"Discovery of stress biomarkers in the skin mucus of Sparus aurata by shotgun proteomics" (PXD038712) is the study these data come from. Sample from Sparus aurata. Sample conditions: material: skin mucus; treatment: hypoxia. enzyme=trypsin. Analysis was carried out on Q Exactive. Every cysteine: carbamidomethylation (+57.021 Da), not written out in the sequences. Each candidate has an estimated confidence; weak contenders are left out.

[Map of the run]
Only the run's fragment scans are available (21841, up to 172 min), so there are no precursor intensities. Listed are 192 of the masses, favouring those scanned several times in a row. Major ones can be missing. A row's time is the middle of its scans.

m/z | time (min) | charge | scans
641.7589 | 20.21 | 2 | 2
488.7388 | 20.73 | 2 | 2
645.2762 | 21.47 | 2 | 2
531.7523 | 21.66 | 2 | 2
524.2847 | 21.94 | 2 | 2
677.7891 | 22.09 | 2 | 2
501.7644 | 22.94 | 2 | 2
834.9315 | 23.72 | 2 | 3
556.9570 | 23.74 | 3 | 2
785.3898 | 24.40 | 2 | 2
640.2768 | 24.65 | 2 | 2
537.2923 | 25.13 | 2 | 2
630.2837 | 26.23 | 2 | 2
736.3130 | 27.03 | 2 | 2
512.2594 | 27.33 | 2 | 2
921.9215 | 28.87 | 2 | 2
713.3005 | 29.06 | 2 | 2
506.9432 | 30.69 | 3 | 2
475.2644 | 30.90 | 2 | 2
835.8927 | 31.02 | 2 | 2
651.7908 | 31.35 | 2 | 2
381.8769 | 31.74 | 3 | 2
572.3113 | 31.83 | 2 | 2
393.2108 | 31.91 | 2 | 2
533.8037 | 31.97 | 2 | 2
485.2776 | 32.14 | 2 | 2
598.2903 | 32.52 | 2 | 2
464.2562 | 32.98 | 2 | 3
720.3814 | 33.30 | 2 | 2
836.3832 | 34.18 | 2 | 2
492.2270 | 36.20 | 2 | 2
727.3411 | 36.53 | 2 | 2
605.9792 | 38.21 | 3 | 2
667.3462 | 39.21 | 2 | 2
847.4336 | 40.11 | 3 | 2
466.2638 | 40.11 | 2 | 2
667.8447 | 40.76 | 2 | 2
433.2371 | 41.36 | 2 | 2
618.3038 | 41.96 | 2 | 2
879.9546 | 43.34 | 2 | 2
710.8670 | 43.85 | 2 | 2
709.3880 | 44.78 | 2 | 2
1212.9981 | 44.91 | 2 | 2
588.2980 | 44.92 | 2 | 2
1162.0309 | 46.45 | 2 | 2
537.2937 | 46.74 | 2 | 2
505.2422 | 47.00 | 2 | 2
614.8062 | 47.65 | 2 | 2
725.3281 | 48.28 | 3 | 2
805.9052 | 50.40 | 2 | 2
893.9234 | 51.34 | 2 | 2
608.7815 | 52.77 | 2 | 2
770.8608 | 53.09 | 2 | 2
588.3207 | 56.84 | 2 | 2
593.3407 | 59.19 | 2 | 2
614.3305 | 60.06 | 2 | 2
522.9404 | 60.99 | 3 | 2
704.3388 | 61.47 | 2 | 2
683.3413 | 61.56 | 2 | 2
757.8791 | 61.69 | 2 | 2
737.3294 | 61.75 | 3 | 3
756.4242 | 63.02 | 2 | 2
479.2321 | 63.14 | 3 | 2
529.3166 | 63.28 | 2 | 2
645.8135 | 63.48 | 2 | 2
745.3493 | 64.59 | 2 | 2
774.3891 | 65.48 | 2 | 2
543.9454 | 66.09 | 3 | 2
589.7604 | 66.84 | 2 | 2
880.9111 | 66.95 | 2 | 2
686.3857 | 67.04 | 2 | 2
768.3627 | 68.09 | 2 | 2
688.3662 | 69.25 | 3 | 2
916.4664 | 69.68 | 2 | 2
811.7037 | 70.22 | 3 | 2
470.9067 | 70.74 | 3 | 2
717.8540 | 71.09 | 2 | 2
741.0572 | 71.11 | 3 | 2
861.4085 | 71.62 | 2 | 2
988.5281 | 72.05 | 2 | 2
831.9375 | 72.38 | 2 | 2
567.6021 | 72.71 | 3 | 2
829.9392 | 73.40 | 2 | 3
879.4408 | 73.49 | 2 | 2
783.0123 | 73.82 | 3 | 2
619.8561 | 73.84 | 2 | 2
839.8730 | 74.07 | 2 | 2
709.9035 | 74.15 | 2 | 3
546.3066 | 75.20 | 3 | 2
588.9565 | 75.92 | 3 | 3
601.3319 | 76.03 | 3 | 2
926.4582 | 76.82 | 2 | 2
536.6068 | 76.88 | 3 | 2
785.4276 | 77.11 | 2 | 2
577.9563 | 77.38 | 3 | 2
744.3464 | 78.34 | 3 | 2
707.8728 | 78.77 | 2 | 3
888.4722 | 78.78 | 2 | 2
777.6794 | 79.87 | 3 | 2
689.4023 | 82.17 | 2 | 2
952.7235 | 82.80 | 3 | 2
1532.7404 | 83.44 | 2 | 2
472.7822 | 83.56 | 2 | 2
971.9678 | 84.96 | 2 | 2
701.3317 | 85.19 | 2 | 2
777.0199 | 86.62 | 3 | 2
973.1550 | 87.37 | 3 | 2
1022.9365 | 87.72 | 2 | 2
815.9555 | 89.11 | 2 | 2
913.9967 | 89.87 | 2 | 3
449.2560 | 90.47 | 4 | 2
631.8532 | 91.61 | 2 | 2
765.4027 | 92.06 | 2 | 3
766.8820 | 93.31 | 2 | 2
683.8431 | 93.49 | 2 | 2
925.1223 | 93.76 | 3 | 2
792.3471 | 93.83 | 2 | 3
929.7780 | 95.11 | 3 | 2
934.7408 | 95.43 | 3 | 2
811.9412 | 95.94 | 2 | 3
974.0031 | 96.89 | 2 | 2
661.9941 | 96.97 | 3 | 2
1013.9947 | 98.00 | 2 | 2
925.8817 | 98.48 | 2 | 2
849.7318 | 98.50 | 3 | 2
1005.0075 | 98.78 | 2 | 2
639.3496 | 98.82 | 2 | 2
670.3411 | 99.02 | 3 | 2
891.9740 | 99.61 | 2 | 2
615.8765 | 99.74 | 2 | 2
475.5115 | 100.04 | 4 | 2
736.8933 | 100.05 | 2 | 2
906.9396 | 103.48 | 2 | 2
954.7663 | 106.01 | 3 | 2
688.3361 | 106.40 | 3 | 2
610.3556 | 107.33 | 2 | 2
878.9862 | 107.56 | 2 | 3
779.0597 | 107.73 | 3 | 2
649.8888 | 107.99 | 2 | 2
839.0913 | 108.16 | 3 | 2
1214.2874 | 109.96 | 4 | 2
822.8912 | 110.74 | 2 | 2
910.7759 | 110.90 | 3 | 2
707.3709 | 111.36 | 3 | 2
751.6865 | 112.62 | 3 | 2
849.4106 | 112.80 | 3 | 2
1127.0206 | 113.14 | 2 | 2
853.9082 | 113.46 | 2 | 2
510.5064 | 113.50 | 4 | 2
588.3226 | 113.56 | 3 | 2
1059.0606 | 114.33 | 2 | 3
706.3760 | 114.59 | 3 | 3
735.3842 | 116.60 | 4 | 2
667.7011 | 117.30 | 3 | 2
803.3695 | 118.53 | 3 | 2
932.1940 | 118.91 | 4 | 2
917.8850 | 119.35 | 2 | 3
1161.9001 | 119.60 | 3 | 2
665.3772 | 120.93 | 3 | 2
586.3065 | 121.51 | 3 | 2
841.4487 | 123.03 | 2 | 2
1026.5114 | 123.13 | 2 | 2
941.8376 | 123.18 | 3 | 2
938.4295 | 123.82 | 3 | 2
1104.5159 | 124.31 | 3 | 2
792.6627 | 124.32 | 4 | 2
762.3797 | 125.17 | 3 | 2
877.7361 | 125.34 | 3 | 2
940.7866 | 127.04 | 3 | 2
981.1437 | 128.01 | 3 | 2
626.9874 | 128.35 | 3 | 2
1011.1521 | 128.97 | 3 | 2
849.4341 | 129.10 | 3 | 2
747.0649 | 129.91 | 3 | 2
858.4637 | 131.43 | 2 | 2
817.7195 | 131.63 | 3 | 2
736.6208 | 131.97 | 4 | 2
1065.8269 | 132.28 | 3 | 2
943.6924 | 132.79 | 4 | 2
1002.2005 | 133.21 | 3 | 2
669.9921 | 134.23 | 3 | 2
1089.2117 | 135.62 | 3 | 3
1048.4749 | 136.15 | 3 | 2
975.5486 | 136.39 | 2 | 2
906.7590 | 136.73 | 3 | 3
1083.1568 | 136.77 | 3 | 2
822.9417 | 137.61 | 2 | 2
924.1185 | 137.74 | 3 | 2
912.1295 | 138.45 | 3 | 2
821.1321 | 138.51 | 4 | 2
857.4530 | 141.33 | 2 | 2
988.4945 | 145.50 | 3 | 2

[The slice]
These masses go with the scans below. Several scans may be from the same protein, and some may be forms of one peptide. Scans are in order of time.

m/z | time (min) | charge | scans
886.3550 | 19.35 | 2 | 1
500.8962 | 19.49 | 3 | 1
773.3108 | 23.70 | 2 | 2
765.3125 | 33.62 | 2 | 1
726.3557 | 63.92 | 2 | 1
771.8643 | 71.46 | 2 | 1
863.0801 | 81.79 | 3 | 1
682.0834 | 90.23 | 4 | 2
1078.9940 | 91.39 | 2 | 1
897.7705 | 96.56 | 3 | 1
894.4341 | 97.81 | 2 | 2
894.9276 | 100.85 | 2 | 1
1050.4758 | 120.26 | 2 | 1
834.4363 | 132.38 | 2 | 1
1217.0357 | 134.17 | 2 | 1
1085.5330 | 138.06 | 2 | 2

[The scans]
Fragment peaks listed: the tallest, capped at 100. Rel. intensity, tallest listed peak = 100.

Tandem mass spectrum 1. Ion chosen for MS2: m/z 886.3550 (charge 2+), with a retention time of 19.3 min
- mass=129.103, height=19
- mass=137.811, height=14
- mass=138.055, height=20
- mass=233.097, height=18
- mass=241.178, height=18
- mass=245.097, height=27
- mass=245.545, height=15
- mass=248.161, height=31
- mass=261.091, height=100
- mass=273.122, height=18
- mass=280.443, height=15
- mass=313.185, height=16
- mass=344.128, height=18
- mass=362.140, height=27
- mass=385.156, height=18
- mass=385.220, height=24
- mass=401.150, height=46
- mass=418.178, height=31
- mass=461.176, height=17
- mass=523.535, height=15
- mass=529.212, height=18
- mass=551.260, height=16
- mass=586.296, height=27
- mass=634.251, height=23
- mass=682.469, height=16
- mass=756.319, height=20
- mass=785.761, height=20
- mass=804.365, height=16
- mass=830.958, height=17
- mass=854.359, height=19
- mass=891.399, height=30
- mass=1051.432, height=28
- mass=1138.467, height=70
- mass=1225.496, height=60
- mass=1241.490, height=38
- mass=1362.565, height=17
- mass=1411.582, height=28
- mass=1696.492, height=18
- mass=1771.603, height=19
Peptide: [Acetyl]-AM[Oxidation]TGQSSCSSMSNHTK (prob. 99%)
Fragment ions: [(129.103, "y1-H2O"), (233.097, "a2"), (248.161, "y2"), (261.091, "b2"), (273.122, "internal-GQS"), (344.128, "b3-H2O"), (362.140, "b3"), (385.220, "y3"), (401.150, "b4-H2O"), (529.212, "b5-H2O"), (586.296, "y5"), (634.251, "b6"), (756.319, "y14^2"), (804.365, "y7"), (854.359, "parent-CH4SO^2"), (891.399, "y8"), (1051.432, "y9"), (1138.467, "y10"), (1225.496, "y11")]

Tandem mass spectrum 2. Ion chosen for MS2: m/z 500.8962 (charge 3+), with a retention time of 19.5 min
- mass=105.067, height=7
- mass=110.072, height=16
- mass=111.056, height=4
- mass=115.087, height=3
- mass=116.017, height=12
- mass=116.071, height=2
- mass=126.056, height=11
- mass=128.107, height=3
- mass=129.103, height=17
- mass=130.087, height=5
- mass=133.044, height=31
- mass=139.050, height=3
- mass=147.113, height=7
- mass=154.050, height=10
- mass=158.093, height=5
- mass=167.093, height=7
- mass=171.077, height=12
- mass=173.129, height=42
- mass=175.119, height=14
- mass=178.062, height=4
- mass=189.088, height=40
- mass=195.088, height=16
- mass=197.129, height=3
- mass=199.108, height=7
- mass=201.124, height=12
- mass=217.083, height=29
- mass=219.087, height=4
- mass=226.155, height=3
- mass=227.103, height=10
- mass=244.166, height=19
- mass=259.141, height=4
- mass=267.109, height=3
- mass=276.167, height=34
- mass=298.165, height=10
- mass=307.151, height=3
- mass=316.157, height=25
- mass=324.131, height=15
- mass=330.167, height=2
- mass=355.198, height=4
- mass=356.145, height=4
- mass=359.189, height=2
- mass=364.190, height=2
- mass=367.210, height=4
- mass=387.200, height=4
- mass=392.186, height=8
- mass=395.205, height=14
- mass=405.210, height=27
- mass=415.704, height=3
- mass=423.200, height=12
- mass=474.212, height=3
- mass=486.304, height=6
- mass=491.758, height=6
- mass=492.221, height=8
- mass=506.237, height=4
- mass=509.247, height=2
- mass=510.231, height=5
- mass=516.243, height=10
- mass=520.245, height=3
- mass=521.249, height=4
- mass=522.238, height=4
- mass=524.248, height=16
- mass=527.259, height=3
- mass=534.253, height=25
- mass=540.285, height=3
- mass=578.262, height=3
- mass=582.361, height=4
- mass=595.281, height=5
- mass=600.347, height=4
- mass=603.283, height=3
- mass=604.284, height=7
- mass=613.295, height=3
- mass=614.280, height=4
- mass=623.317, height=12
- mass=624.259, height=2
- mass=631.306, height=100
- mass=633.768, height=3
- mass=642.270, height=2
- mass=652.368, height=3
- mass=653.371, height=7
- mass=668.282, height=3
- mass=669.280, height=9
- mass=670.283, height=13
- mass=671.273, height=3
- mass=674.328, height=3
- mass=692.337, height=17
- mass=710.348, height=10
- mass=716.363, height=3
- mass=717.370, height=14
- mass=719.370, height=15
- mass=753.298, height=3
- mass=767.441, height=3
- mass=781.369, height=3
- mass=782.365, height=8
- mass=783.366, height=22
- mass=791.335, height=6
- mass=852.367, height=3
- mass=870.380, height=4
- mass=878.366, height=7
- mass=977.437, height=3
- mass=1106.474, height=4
Peptide: TVGHEVSCPEETR (prob. 99%)
Fragment ions: [(110.072, "immonium H"), (133.044, "immonium C(cam)"), (158.093, "y1-NH3"), (167.093, "internal-GH-CO"), (173.129, "a2"), (175.119, "y1"), (195.088, "internal-GH"), (199.108, "internal-PE-CO"), (201.124, "b2"), (227.103, "internal-PE"), (259.141, "y2-NH3"), (267.109, "internal-HE"), (276.167, "y2"), (307.151, "y5-H2O^2"), (316.157, "y5^2"), (324.131, "internal-GHE"), (356.145, "internal-PEE"), (367.210, "a4"), (387.200, "y3-H2O"), (395.205, "b4"), (405.210, "y3"), (423.200, "internal-VGHE"), (506.237, "b5-H2O"), (516.243, "y4-H2O"), (524.248, "b5"), (534.253, "y4"), (613.295, "y5-H2O"), (614.280, "y5-NH3"), (623.317, "b6"), (631.306, "y5"), (642.270, "y11-NH3^2"), (692.337, "b7-H2O"), (710.348, "b7"), (791.335, "y6"), (852.367, "b8-H2O"), (870.380, "b8"), (878.366, "y7"), (977.437, "y8"), (1106.474, "y9")]

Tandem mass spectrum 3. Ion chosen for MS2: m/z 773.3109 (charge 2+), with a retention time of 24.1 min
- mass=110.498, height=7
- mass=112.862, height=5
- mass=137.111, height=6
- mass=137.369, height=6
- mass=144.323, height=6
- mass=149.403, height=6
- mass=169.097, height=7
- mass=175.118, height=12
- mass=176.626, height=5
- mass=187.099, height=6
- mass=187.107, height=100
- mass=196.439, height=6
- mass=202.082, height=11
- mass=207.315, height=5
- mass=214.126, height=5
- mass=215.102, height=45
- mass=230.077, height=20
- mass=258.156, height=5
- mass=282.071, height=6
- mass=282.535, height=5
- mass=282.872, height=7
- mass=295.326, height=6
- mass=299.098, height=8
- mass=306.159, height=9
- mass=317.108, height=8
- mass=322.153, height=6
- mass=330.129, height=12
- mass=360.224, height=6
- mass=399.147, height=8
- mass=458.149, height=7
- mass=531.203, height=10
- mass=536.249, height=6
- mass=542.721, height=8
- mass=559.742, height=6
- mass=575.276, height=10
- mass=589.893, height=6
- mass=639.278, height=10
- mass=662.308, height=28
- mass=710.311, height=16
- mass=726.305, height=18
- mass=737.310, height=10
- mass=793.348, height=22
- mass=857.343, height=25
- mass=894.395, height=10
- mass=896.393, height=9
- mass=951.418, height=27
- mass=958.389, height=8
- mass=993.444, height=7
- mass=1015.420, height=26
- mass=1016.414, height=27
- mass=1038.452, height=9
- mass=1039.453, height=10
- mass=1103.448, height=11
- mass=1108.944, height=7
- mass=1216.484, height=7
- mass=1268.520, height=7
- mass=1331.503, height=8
Peptide: DVDNSGTMSSTEM[Oxidation]R (prob. 55%) or DVDNSGTM[Oxidation]SSTEMR (prob. 45%)
The doubt is over which residue is modified.
Fragment ions, taking the likeliest candidate: [(175.118, "y1"), (187.107, "a2"), (202.082, "internal-NS"), (215.102, "b2"), (230.077, "internal-DN"), (258.156, "y2-CH4SO"), (299.098, "internal-DNS-H2O"), (317.108, "internal-DNS"), (322.153, "y2"), (330.129, "b3"), (531.203, "b5"), (542.721, "y10-H2O^2"), (575.276, "y5-CH4SO"), (639.278, "y5"), (662.308, "y6-CH4SO"), (726.305, "y6"), (793.348, "y7-CH4SO"), (857.343, "y7"), (894.395, "y8-CH4SO"), (951.418, "y9-CH4SO"), (958.389, "y8"), (1015.420, "y9"), (1038.452, "y10-CH4SO"), (1039.453, "y10-CH4SO+i"), (1216.484, "y11"), (1331.503, "y12")]

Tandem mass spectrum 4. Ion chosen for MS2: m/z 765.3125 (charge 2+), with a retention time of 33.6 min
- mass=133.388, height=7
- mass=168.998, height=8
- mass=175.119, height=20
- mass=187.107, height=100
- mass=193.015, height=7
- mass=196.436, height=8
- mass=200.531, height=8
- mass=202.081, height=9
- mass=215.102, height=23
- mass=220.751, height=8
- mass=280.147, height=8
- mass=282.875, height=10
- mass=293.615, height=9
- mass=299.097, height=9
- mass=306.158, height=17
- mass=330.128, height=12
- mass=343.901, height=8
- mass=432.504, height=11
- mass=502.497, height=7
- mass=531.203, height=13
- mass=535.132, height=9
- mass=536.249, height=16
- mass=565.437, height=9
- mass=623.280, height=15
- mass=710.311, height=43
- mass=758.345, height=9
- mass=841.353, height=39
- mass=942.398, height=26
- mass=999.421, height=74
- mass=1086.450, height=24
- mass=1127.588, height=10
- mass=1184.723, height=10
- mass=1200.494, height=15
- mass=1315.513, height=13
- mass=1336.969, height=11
Peptide: DVDNSGTMSSTEMR (prob. 99%)
Fragment ions: [(175.119, "y1"), (187.107, "a2"), (202.081, "internal-NS"), (215.102, "b2"), (306.158, "y2"), (330.128, "b3"), (531.203, "b5"), (536.249, "y4"), (623.280, "y5"), (710.311, "y6"), (841.353, "y7"), (942.398, "y8"), (999.421, "y9"), (1086.450, "y10"), (1200.494, "y11"), (1315.513, "y12")]

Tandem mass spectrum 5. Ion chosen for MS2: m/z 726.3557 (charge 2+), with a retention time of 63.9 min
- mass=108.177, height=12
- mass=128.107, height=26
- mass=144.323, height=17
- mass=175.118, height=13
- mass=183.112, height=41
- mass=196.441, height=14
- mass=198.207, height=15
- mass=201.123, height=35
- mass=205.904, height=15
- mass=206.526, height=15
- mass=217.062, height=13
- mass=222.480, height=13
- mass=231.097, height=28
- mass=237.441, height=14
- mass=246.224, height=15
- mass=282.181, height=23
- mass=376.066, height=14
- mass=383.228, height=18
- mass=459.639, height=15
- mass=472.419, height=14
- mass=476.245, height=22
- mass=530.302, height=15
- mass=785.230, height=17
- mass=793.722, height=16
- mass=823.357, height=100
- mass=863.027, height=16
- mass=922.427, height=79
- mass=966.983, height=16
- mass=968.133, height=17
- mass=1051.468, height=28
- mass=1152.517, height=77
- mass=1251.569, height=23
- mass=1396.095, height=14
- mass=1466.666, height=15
Peptide: VTVTEVSEMDSVR (prob. 99%)
Fragment ions: [(175.118, "y1"), (183.112, "b2-H2O"), (201.123, "b2"), (231.097, "internal-TE"), (282.181, "b3-H2O"), (383.228, "b4-H2O"), (476.245, "y4"), (823.357, "y7"), (922.427, "y8"), (1051.468, "y9"), (1152.517, "y10")]

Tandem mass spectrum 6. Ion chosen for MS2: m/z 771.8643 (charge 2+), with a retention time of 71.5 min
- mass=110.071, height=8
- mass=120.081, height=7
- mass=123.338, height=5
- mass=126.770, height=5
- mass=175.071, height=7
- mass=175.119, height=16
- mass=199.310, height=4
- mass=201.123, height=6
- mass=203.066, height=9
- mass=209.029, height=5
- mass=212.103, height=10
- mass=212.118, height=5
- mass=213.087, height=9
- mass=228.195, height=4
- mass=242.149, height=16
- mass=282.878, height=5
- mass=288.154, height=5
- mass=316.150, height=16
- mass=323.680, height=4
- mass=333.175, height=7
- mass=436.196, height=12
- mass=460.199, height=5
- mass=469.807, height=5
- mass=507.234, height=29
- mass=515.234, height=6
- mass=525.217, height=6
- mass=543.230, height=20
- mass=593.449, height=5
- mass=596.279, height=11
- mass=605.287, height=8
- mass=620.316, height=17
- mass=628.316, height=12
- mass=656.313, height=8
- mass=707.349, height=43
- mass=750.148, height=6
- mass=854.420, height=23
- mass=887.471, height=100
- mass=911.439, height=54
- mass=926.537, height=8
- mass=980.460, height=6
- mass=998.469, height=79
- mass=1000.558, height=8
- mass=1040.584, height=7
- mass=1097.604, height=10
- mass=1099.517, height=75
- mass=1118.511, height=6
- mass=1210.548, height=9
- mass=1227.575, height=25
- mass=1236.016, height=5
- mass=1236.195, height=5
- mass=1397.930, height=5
Peptide: SDIQTSGFSLATCR (prob. 99%)
Fragment ions: [(120.081, "immonium F"), (175.071, "a2"), (175.119, "y1"), (201.123, "internal-SL"), (203.066, "b2"), (242.149, "internal-IQ"), (288.154, "a3"), (316.150, "b3"), (436.196, "y3"), (507.234, "y4"), (605.287, "y11-H2O^2"), (620.316, "y5"), (707.349, "y6"), (854.420, "y7"), (911.439, "y8"), (980.460, "y9-H2O"), (998.469, "y9"), (1099.517, "y10"), (1210.548, "y11-NH3"), (1227.575, "y11")]

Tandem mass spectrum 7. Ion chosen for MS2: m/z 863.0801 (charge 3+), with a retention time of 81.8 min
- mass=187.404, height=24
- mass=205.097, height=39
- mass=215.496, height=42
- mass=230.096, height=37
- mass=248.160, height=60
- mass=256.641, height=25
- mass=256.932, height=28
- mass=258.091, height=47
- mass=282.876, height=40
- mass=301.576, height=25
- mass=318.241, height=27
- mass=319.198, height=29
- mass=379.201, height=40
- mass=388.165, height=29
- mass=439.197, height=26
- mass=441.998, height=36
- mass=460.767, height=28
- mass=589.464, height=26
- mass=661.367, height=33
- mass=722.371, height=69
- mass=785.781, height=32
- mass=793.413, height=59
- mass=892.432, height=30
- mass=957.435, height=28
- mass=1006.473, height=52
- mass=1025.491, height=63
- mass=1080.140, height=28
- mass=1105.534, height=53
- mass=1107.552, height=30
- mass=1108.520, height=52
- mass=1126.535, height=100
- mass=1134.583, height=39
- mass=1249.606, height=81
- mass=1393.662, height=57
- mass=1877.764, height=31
Peptide: AVETSHGTIETPCVVNCAGVWATK (prob. 90%)
Fragment ions: [(248.160, "y2"), (319.198, "y3"), (388.165, "internal-CAGV"), (661.367, "y6"), (892.432, "y8"), (1006.473, "y9"), (1025.491, "b10"), (1105.534, "y10"), (1108.520, "b11-H2O"), (1126.535, "b11"), (1249.606, "y23-H2O^2")]

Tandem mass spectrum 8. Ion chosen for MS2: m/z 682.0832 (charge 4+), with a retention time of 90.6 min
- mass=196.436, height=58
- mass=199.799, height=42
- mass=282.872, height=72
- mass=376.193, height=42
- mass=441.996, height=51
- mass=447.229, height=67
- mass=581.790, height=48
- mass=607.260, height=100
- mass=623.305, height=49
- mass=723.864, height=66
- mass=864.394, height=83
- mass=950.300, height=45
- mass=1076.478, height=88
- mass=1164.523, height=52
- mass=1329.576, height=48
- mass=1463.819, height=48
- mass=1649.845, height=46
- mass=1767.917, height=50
Peptide: TNHIGHAGFLNTVTVSPDGSLCASGGR (prob. 60%) or something unlisted (prob. 40%)
Fragment ions: [(376.193, "y4"), (447.229, "y5"), (581.790, "b11^2"), (607.260, "y6"), (623.305, "b12-H2O^2"), (723.864, "b14-NH3^2"), (864.394, "y9"), (1076.478, "y11"), (1649.845, "b16")]

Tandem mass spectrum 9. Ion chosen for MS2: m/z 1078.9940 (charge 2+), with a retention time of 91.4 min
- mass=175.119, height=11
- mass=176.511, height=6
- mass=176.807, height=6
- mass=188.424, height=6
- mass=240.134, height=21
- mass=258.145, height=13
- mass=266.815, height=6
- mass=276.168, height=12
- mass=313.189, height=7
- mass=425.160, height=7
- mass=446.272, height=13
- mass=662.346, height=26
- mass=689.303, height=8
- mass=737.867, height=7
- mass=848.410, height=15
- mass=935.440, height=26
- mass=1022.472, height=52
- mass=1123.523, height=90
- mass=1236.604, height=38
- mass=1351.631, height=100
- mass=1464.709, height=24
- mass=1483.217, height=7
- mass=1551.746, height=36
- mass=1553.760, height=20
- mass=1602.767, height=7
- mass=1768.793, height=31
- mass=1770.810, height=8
Peptide: GSLMGCSIDITSSADSEAVTR (prob. 99%)
Fragment ions: [(175.119, "y1"), (240.134, "b3-H2O"), (258.145, "b3"), (276.168, "y2"), (446.272, "y4"), (662.346, "y6"), (848.410, "y8"), (935.440, "y9"), (1022.472, "y10"), (1123.523, "y11"), (1236.604, "y12"), (1351.631, "y13"), (1464.709, "y14"), (1551.746, "y15"), (1768.793, "y17")]

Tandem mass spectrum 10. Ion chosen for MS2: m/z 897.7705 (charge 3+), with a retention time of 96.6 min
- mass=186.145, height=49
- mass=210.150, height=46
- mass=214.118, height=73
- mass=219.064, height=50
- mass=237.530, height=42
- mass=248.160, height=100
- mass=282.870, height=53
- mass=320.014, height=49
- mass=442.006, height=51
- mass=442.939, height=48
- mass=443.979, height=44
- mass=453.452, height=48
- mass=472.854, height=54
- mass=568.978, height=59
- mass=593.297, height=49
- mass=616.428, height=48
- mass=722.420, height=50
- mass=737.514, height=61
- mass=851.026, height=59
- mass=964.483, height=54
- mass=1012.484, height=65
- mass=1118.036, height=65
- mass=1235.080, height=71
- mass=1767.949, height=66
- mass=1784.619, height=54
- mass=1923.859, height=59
Peptide: not identified

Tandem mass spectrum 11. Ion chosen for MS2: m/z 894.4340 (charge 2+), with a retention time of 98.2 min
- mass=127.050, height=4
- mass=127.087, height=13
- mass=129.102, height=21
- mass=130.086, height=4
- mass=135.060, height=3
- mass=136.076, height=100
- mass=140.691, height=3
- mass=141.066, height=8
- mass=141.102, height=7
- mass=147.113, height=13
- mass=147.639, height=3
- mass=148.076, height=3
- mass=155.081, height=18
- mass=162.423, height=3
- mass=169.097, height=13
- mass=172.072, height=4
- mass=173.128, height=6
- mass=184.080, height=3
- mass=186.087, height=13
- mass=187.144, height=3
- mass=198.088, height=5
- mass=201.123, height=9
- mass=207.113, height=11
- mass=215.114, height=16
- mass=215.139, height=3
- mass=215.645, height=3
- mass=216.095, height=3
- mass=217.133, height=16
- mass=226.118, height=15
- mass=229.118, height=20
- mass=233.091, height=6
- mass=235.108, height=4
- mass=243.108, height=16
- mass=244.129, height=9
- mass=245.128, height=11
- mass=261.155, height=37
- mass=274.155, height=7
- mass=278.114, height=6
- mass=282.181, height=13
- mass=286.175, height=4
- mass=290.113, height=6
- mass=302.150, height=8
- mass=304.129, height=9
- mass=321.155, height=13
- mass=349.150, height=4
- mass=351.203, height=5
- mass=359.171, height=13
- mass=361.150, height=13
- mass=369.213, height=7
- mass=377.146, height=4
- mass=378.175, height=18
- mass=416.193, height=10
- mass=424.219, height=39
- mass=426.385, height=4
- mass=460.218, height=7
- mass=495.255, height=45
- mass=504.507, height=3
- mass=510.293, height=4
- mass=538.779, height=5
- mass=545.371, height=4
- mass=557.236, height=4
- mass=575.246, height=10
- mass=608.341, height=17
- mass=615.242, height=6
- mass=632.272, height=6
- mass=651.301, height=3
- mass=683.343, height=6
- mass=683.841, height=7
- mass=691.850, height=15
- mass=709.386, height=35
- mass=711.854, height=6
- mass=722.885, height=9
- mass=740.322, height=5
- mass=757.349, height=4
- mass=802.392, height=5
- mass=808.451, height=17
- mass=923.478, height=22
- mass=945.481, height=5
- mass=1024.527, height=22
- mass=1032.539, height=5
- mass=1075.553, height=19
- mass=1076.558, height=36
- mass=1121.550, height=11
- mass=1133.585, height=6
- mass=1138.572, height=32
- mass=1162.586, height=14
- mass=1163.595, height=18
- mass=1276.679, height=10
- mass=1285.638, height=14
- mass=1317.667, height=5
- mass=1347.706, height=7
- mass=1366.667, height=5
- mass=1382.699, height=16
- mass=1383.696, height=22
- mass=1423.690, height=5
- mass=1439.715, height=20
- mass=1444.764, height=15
Peptide: GGAYGPFNTDVTLAYNK (prob. 99%)
Fragment ions: [(127.087, "internal-GP-CO"), (129.102, "y1-H2O"), (130.086, "y1-NH3"), (136.076, "immonium Y"), (147.113, "y1"), (155.081, "internal-GP"), (173.128, "internal-VT-CO"), (186.087, "b3"), (187.144, "internal-TL-CO"), (198.088, "internal-NT-H2O"), (201.123, "internal-VT"), (207.113, "internal-AY-CO"), (215.139, "internal-TL"), (216.095, "internal-NT"), (217.133, "internal-PF-CO"), (235.108, "internal-AY"), (244.129, "y2-NH3"), (245.128, "internal-PF"), (261.155, "y2"), (278.114, "internal-YN"), (286.175, "internal-TLA"), (302.150, "internal-GPF"), (321.155, "a4"), (349.150, "b4"), (359.171, "internal-PFN"), (416.193, "internal-GPFN"), (424.219, "y3"), (460.218, "internal-PFNT"), (495.255, "y4"), (575.246, "internal-PFNTD"), (608.341, "y5"), (683.343, "y12-NH3^2"), (683.841, "y12-NH3^2+i"), (691.850, "y12^2"), (709.386, "y6"), (711.854, "y13-NH3^2"), (808.451, "y7"), (923.478, "y8"), (1024.527, "y9"), (1121.550, "y10-NH3"), (1138.572, "y10"), (1285.638, "y11"), (1382.699, "y12"), (1383.696, "y12+i"), (1439.715, "y13")]

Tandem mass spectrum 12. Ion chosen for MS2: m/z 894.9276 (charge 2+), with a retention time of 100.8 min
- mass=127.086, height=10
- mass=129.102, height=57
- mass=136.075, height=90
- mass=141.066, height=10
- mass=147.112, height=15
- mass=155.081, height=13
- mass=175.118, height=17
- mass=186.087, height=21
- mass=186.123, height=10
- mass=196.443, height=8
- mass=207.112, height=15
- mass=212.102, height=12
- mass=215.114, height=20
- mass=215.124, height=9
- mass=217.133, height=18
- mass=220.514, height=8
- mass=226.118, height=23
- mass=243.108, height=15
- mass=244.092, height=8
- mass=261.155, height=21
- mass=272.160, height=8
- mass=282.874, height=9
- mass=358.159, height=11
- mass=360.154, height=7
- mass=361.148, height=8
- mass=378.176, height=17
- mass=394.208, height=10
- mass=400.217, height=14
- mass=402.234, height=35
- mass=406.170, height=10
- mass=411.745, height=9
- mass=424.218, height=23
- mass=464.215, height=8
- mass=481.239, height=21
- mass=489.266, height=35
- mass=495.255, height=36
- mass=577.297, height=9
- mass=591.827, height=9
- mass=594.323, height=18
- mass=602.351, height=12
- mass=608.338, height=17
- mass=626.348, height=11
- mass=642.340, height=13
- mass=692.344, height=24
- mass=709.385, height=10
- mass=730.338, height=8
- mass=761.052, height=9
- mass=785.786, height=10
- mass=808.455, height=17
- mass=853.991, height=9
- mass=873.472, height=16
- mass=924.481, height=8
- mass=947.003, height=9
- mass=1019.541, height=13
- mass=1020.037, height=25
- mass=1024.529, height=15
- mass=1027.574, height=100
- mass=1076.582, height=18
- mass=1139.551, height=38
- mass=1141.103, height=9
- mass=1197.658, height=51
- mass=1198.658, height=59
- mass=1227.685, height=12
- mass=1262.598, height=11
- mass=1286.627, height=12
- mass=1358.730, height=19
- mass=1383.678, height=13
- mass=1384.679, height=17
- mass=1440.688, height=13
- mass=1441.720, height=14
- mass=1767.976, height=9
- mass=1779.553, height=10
Relative to scan 11, this peptide measures about 0.99 Da heavier. The peaks in common include that scan's y1, y2, y3, y4, y5, y6, y7 and y9. Shifted by that mass, divided by the ion's charge: that scan's y10 to 1139.551, y11 to 1286.627, y12 to 1383.678, y12^2 to 692.344, y13 to 1440.688.
Peptide: GGAYGPFN[Deamidated]TDVTLAYNK (prob. 99%)
Fragment ions: [(129.102, "y1-H2O"), (136.075, "immonium Y"), (147.112, "y1"), (186.087, "b3"), (261.155, "y2"), (360.154, "internal-PFN[Deamidated]"), (378.176, "a5"), (406.170, "b5"), (424.218, "y3"), (495.255, "y4"), (608.338, "y5"), (692.344, "y12^2"), (709.385, "y6"), (808.455, "y7"), (1024.529, "y9"), (1139.551, "y10"), (1286.627, "y11"), (1383.678, "y12"), (1384.679, "y12+i"), (1440.688, "y13")]

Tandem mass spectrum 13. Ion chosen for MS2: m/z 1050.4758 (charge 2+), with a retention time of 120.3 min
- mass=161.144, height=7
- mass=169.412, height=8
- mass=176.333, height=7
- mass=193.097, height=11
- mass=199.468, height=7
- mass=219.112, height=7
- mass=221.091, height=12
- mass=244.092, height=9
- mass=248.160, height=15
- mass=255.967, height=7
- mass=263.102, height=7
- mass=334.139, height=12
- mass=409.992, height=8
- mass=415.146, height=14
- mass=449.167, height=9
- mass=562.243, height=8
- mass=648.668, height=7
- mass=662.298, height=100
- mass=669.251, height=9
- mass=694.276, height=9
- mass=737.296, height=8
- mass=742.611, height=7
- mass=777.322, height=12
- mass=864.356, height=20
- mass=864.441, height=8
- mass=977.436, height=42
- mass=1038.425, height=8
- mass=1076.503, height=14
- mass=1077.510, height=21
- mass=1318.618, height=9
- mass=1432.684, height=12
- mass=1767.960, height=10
Peptide: GYFDADLNQVLSDPSDDTK (prob. 99%)
Fragment ions: [(193.097, "a2"), (221.091, "b2"), (248.160, "y2"), (263.102, "internal-FD"), (334.139, "internal-FDA"), (415.146, "internal-DPSD"), (449.167, "internal-FDAD"), (662.298, "y6"), (669.251, "b6"), (777.322, "y7"), (864.356, "y8"), (977.436, "y9"), (1076.503, "y10"), (1318.618, "y12")]

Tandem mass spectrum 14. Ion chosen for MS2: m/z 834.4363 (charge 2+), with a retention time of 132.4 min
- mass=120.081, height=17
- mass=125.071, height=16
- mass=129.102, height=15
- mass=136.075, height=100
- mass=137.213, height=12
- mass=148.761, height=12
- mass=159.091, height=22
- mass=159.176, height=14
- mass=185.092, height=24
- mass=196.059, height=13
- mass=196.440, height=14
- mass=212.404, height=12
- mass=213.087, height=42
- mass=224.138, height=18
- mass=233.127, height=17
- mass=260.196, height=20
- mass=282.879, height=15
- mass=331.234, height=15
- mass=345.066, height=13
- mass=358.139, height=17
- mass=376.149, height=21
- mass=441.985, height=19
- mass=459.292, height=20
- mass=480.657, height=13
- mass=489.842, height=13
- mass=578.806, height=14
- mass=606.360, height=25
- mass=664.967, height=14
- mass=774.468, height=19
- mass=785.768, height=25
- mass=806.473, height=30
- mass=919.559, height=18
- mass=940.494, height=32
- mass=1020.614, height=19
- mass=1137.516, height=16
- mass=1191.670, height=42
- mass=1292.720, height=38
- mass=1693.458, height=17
Peptide: DPYTGNTISLFQALK (prob. 99%)
Fragment ions: [(120.081, "immonium F"), (129.102, "y1-H2O"), (136.075, "immonium Y"), (185.092, "a2"), (213.087, "b2"), (260.196, "y2"), (331.234, "y3"), (358.139, "b3-H2O"), (376.149, "b3"), (459.292, "y4"), (606.360, "y5"), (806.473, "y7"), (919.559, "y8"), (1020.614, "y9"), (1191.670, "y11"), (1292.720, "y12")]

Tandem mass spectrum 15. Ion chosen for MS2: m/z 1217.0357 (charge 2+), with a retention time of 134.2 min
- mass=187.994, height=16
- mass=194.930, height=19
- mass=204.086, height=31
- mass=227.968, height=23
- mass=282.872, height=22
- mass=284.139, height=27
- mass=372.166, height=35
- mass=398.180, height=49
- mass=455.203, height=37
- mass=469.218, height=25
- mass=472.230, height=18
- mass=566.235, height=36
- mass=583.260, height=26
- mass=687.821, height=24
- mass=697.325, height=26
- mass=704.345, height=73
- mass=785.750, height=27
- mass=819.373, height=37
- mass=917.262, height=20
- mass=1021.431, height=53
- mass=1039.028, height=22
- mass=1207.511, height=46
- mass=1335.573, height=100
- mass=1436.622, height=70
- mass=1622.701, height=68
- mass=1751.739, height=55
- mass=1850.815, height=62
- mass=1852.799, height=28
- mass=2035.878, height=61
Peptide: NPWGQVEWTGAWSDDSQQWR (prob. 99%)
Fragment ions: [(284.139, "internal-PW"), (372.166, "internal-WGQ"), (398.180, "b3"), (455.203, "b4"), (469.218, "internal-PWGQ"), (472.230, "y3-NH3"), (566.235, "b5-NH3"), (583.260, "b5"), (697.325, "internal-PWGQVE"), (704.345, "y5"), (819.373, "y6"), (1021.431, "y8"), (1207.511, "y9"), (1335.573, "y11"), (1436.622, "y12"), (1622.701, "y13"), (1751.739, "y14"), (1850.815, "y15"), (2035.878, "y17")]

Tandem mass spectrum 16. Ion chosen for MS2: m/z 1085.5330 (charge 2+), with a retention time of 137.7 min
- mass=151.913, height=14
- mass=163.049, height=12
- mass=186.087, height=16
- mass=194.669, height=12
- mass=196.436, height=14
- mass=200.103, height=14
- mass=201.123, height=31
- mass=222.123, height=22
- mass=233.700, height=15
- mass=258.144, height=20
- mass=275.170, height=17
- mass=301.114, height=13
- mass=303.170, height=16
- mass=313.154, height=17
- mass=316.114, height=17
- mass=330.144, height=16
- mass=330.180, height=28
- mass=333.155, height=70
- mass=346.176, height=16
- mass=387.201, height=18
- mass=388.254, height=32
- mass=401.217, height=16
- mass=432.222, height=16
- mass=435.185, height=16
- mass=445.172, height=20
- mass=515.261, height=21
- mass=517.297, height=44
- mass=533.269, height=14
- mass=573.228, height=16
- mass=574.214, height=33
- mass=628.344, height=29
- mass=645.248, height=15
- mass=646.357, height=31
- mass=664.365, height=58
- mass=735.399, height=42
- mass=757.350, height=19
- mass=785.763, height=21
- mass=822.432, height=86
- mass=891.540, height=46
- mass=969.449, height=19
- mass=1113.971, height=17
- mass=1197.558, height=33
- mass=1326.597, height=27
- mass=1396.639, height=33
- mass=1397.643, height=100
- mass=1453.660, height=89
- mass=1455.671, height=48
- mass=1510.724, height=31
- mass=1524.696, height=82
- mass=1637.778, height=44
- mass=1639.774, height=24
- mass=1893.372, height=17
Peptide: SLFGQLAGGDCEISAFELQK (prob. 99%)
Fragment ions: [(186.087, "internal-GQ"), (201.123, "b2"), (258.144, "y2-NH3"), (275.170, "y2"), (301.114, "internal-AGGD"), (330.180, "b3-H2O"), (333.155, "internal-FGQ"), (387.201, "b4-H2O"), (388.254, "y3"), (435.185, "internal-SAFE"), (515.261, "b5-H2O"), (517.297, "y4"), (533.269, "b5"), (628.344, "b6-H2O"), (646.357, "b6"), (664.365, "y5"), (735.399, "y6"), (822.432, "y7"), (1396.639, "y12"), (1453.660, "y13"), (1524.696, "y14"), (1637.778, "y15")]
Probable second peptide in the scan: QAFDEAIAELDTLNEDSYK (2+), giving b2 200.103, y8 969.449, y10 1197.558, y11 1326.597, y12 1397.643, y13 1510.724

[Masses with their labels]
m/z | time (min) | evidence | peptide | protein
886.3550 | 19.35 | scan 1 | [Acetyl]-AM[Oxidation]TGQSSCSSMSNHTK | STK38
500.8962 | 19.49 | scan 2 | TVGHEVSCPEETR | PMM2
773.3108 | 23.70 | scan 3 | DVDNSGTMSSTEM[Oxidation]R (site uncertain) | CAPN2
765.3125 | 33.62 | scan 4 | DVDNSGTMSSTEMR | CAPN2
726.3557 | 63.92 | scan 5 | VTVTEVSEMDSVR | EPPK1
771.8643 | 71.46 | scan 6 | SDIQTSGFSLATCR | CAPN2
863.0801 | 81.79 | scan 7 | AVETSHGTIETPCVVNCAGVWATK | SARDH
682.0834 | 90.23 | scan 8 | TNHIGHAGFLNTVTVSPDGSLCASGGR (uncertain) | RACK1, if the peptide is right
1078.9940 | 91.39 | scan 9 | GSLMGCSIDITSSADSEAVTR | CAPN2
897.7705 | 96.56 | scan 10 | unknown | -
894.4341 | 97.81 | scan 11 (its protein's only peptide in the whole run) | GGAYGPFNTDVTLAYNK | Complement C1q-like protein 4 (A0A671VVJ8) (rests on one peptide)
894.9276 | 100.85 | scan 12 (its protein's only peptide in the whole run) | GGAYGPFN[Deamidated]TDVTLAYNK | Complement C1q-like protein 4 (A0A671VVJ8) (rests on one peptide)
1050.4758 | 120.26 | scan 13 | GYFDADLNQVLSDPSDDTK | EPPK1
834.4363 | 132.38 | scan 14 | DPYTGNTISLFQALK | EPPK1
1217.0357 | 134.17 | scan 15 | NPWGQVEWTGAWSDDSQQWR | CAPN2
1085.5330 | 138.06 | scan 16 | SLFGQLAGGDCEISAFELQK | CAPN2

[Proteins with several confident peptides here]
- Scans 3, 4, 6, 9, 15 and 16: 5 peptides of Calpain-2 catalytic subunit (CAPN2, A0A671TE09). These scans cover residues 236-256, 287-306, 533-552, 562-575 and 612-625 of its 691 residues.
- Scans 5, 13 and 14: 3 peptides of Epiplakin 1 (EPPK1, A0A671YTV0). These scans cover residues 761-779, 1362-1376 and 1581-1593 of its 3396 residues.